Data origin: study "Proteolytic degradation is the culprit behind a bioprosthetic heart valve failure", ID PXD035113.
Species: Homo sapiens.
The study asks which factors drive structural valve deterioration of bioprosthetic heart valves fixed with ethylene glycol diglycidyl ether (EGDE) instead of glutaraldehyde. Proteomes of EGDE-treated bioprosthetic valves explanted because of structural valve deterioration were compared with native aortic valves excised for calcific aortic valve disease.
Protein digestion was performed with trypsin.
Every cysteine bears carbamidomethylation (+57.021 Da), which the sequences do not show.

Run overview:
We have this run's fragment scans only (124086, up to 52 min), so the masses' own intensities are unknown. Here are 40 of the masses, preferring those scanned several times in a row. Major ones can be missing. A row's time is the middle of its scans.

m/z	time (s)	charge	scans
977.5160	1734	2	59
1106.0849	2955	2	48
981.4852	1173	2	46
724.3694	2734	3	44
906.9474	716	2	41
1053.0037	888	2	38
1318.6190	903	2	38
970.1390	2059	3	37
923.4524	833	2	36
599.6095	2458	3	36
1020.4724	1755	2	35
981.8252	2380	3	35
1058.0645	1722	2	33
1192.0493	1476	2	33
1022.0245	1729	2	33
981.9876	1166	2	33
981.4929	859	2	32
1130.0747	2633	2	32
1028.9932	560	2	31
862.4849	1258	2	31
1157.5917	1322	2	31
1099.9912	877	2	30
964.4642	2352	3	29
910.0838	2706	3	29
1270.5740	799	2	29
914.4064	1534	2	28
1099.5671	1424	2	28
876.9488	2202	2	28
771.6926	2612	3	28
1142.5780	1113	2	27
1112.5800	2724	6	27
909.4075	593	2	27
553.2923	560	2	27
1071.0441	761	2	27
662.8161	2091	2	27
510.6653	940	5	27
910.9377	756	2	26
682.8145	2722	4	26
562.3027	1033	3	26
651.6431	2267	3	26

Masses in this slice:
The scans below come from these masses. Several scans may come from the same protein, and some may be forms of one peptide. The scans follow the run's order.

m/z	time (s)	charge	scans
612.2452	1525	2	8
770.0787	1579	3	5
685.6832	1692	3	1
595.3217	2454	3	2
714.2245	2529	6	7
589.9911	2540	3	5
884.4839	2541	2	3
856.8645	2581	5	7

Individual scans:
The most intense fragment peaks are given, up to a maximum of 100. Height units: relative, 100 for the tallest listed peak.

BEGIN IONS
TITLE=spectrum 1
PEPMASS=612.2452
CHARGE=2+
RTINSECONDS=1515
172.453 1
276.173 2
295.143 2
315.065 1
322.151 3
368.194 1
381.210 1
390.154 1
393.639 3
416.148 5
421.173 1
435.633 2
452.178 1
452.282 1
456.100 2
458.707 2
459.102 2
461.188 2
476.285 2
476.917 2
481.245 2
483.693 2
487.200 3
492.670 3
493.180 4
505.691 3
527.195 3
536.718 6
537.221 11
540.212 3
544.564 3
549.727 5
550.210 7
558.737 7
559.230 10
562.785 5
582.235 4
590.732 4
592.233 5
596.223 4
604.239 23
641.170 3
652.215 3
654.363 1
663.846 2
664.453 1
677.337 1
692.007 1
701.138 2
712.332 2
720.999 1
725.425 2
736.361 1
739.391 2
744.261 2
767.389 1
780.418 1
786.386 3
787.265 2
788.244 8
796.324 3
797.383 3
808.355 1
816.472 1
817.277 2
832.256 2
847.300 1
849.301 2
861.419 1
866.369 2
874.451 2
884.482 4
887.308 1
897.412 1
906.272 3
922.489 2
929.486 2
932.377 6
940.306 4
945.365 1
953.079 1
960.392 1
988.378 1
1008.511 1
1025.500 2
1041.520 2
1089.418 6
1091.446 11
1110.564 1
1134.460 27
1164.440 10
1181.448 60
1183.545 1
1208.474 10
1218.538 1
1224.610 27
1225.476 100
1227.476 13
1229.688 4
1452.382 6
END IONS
Candidate peptides: no confident match

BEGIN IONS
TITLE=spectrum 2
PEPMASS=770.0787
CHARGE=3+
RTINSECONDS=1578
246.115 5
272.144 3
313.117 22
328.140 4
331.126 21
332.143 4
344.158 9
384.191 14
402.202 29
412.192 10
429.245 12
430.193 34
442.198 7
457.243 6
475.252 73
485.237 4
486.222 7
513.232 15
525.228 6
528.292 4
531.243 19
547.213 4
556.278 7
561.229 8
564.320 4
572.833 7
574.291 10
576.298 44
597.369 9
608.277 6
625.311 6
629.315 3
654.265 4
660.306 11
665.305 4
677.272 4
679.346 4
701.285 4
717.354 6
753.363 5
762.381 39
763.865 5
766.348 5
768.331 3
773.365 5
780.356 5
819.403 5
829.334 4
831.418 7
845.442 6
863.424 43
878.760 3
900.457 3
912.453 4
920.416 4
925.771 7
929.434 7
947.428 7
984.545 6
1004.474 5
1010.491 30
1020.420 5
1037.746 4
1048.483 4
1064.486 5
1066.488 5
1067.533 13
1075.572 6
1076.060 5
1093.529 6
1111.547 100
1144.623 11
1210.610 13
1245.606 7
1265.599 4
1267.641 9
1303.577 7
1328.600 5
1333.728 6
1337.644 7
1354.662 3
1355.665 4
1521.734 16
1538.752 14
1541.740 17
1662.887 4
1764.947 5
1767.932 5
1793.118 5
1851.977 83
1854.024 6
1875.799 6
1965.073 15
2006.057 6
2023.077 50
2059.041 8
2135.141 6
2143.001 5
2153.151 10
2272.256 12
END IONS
Candidate peptides:
1) ASQGISSYLAWYQQKPGKAPK [probable, 90%]
Assignments:
344.158,b4
429.245,a5
457.243,b5
564.320,y10-NH3++
572.833,y10++
597.369,y6
1075.572,y19++
1764.947,y15
1851.977,y16
1965.073,y17
Further peaks fit a co-eluting peptide: DASGVTFTWTPSSGK/2 at m/z 770.87, with b4 331.126, b5 430.193, y5 475.252, b6 531.243, y6 576.298, y7 762.381, y8 863.424, y9 1010.491, b10 1066.488, y10 1111.547, y11 1210.610, y12 1267.641, y13 1354.662

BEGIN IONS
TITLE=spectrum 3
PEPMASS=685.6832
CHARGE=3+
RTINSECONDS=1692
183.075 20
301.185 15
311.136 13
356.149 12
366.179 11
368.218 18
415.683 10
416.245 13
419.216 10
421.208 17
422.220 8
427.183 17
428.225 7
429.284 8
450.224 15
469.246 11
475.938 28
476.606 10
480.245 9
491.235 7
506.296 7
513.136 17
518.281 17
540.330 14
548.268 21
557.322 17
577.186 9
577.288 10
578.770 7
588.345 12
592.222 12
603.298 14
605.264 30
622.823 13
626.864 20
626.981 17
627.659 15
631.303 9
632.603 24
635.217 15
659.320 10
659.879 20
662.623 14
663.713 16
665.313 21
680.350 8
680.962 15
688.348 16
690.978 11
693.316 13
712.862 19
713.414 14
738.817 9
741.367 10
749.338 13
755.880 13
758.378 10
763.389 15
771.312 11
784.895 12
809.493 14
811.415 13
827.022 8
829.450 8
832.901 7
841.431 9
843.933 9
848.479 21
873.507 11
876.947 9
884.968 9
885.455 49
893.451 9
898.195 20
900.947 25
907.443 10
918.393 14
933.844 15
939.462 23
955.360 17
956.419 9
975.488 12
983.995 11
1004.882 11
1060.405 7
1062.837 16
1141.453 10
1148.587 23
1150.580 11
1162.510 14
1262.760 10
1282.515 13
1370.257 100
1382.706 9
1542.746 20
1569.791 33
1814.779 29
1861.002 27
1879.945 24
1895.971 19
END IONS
Candidate peptides: no peptide assigned

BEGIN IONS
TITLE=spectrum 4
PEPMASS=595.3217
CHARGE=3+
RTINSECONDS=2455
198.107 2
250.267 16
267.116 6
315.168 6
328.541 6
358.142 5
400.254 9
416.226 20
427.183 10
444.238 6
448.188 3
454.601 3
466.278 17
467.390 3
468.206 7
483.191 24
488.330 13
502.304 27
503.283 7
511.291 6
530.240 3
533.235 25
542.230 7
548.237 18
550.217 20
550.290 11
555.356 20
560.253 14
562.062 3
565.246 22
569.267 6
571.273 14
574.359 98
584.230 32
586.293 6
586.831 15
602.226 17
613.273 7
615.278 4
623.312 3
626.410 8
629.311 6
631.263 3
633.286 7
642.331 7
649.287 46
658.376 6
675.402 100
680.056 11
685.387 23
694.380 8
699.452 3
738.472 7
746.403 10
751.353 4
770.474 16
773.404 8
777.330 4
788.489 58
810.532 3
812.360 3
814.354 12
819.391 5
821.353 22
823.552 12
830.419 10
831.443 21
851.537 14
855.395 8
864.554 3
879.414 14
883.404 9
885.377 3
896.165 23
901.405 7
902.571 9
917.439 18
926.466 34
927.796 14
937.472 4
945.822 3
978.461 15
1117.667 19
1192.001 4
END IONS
Candidate peptides:
1) M[Oxidation]VETTAYALLTSLNLK [probable, 90%]
Assignments:
315.168,int(SLN)
358.142,b3-H2O
574.359,y5
631.263,b6-H2O
649.287,b6
658.376,y6-NH3
675.402,y6
770.474,y7-H2O
788.489,y7
812.360,b7
819.391,b8-CH4SO
855.395,a8
883.404,b8
978.461,b9-H2O
1117.667,y10-H2O

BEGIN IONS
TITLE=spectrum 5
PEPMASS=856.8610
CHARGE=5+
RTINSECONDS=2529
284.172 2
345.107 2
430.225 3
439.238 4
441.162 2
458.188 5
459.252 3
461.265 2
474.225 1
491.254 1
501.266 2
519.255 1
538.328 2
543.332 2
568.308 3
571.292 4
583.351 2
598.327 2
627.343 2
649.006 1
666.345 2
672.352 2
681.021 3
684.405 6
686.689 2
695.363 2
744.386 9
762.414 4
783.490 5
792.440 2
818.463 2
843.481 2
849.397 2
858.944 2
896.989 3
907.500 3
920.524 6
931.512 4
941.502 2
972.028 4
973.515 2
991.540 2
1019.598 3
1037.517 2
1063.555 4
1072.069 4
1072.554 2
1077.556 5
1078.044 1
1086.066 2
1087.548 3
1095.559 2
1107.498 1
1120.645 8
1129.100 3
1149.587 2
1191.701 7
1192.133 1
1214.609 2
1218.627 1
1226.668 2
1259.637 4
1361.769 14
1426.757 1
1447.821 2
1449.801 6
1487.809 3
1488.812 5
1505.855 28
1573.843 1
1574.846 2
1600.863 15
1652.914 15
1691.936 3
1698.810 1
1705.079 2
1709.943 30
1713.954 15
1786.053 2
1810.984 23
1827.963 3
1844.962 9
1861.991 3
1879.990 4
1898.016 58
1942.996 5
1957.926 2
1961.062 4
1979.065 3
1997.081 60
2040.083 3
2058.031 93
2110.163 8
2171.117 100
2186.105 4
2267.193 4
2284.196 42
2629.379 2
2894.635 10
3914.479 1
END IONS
Candidate peptides:
1) MTDKNFLGRPVEVLLNDDLIVSTGFGSGLATVHVTTVVHK [secure, 99%]
Assignments:
284.172,y2
345.107,int(NDD)
458.188,int(LNDD)
583.351,y5
684.405,y6
686.689,b18+++
744.386,b13++
896.989,y18-H2O++
920.524,y8
1019.598,y9
1063.555,b9
1077.556,b19-NH3++
1086.066,b19++
1120.645,y10
1191.701,y11
1192.133,b21++
1218.627,y24-NH3++
1226.668,b22-H2O++
1259.637,b11
1361.769,y13
1487.809,y15-H2O
1488.812,y15-NH3
1505.855,y15
1600.863,b14
1652.914,y16
1691.936,y17-H2O
1709.943,y17
1713.954,b15
1810.984,y18
1827.963,b16
1879.990,y19-H2O
1898.016,y19
1942.996,b17
1979.065,y20-H2O
1997.081,y20
2058.031,b18
2110.163,y21
2171.117,b19
2267.193,b20-NH3
2284.196,b20

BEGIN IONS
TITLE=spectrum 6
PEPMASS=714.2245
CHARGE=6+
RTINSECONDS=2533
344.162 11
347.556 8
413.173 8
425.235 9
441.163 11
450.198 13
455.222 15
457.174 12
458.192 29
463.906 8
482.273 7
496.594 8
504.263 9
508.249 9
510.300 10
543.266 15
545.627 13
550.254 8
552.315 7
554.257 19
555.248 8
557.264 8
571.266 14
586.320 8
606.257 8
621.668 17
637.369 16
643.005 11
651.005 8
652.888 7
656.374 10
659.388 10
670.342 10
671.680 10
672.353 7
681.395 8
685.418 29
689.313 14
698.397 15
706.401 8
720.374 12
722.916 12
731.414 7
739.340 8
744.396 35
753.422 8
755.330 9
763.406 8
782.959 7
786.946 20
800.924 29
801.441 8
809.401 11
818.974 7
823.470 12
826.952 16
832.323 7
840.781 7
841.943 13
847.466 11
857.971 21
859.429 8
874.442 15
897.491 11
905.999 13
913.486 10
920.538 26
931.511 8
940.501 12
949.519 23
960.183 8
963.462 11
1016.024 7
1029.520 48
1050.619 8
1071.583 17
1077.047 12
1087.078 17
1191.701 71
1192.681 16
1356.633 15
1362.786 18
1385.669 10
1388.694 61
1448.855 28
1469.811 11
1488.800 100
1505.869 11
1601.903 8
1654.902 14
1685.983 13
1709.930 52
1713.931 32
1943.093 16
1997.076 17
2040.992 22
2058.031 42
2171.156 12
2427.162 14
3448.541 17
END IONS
Same neutral mass as scan 5, in a different charge state and at about the same time. The peaks in common include scan 5's b15, b18, b19, y8, y11, y15, y17 and y20.
Candidate peptides:
1) MTDKNFLGRPVEVLLNDDLIVSTGFGSGLATVHVTTVVHK [probable, 90%]
Assignments:
482.273,int(RPVE)
496.594,b13+++
510.300,y9++
552.315,y10-NH3++
652.888,y12++
681.395,y13++
744.396,b13++
753.422,y15++
800.924,b14++
826.952,y16++
897.491,y18-NH3++
905.999,y18++
920.538,y8
940.501,y19-H2O++
949.519,y19++
1029.520,b18++
1077.047,b19-H2O++
1191.701,y11
1388.694,b12
1488.800,y15-NH3
1505.869,y15
1709.930,y17
1713.931,b15
1997.076,y20
2040.992,b18-NH3
2058.031,b18
2171.156,b19

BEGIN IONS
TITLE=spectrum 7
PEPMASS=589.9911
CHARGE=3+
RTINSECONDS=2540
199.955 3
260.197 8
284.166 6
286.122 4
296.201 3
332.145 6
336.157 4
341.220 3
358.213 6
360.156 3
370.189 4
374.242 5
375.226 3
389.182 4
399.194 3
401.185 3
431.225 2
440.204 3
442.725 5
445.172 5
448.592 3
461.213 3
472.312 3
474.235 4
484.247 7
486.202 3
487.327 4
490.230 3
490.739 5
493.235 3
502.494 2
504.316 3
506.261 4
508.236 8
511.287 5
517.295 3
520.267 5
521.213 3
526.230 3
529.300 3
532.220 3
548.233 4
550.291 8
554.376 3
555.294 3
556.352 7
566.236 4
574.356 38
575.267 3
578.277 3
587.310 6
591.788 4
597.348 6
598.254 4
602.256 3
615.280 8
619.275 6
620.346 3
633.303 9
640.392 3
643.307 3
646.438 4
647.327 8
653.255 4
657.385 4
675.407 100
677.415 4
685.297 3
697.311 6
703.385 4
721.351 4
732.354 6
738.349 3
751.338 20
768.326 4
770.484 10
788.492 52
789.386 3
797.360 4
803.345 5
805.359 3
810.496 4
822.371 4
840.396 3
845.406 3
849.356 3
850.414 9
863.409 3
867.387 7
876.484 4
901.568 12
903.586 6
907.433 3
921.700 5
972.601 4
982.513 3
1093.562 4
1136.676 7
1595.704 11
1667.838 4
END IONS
Compared with scan 4, this peptide measures about 15.99 Da lighter. Shared peaks include scan 4's y5, y6 and y7. Shifted by that mass: scan 4's b6 to 633.303.
Candidate peptides:
1) MVETTAYALLTSLNLK [secure, 99%]
Assignments:
260.197,y2
332.145,int(ETT)
336.157,int(TAY)
341.220,int(LNL)
360.156,b3
374.242,y3
461.213,b4
487.327,y4
556.352,y5-H2O
574.356,y5
615.280,b6-H2O
633.303,b6
657.385,y6-H2O
675.407,y6
770.484,y7-H2O
788.492,y7
867.387,b8
901.568,y8
972.601,y9
1093.562,b10

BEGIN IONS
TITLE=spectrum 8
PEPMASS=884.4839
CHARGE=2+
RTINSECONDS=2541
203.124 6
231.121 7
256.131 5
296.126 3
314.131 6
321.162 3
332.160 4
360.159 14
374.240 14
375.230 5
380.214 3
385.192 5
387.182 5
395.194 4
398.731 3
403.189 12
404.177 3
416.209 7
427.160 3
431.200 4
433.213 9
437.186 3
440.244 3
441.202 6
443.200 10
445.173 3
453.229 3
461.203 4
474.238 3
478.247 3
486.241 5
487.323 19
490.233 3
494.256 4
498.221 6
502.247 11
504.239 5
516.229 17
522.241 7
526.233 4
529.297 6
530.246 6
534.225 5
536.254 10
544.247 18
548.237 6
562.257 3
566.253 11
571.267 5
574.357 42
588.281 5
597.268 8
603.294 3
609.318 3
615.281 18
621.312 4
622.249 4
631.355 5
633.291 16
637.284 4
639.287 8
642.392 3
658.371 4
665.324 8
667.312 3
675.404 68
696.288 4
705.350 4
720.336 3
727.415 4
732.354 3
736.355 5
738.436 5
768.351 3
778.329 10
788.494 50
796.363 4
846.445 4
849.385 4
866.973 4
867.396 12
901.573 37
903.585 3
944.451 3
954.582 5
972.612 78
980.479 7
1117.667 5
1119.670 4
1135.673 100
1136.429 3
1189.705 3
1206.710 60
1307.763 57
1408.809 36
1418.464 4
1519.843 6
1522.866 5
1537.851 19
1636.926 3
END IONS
Same neutral mass as scan 7, at another charge and at about the same time. Recurring here: that scan's b8, y3, y4, y5, y6, y7, y8 and y9.
Candidate peptides:
1) MVETTAYALLTSLNLK [secure, 99%]
Assignments:
203.124,a2
332.160,a3
360.159,b3
374.240,y3
433.213,a4
443.200,b4-H2O
461.203,b4
487.323,y4
544.247,b5-H2O
562.257,b5
574.357,y5
615.281,b6-H2O
633.291,b6
658.371,y6-NH3
675.404,y6
788.494,y7
796.363,b7
849.385,b8-H2O
867.396,b8
901.573,y8
972.612,y9
980.479,b9
1117.667,y10-H2O
1135.673,y10
1206.710,y11
1307.763,y12
1408.809,y13
1519.843,y14-H2O
1537.851,y14
1636.926,y15

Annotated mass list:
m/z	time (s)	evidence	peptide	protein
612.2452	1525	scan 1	unlabelled	-
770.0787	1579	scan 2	ASQGISSYLAWYQQKPGKAPK	IGKV1-8 (or a close relative)
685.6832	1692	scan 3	unlabelled	-
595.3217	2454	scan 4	M[Oxidation]VETTAYALLTSLNLK	C5
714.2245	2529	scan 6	MTDKNFLGRPVEVLLNDDLIVSTGFGSGLATVHVTTVVHK	C5
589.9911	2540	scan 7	MVETTAYALLTSLNLK	C5
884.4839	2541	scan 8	MVETTAYALLTSLNLK	C5
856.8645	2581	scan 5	MTDKNFLGRPVEVLLNDDLIVSTGFGSGLATVHVTTVVHK	C5

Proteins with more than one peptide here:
- Scans 4, 5, 6, 7 and 8: 2 peptides of Complement C5 (C5, P01031). These scans cover residues 1247-1262 and 1328-1367 of its 1676 residues.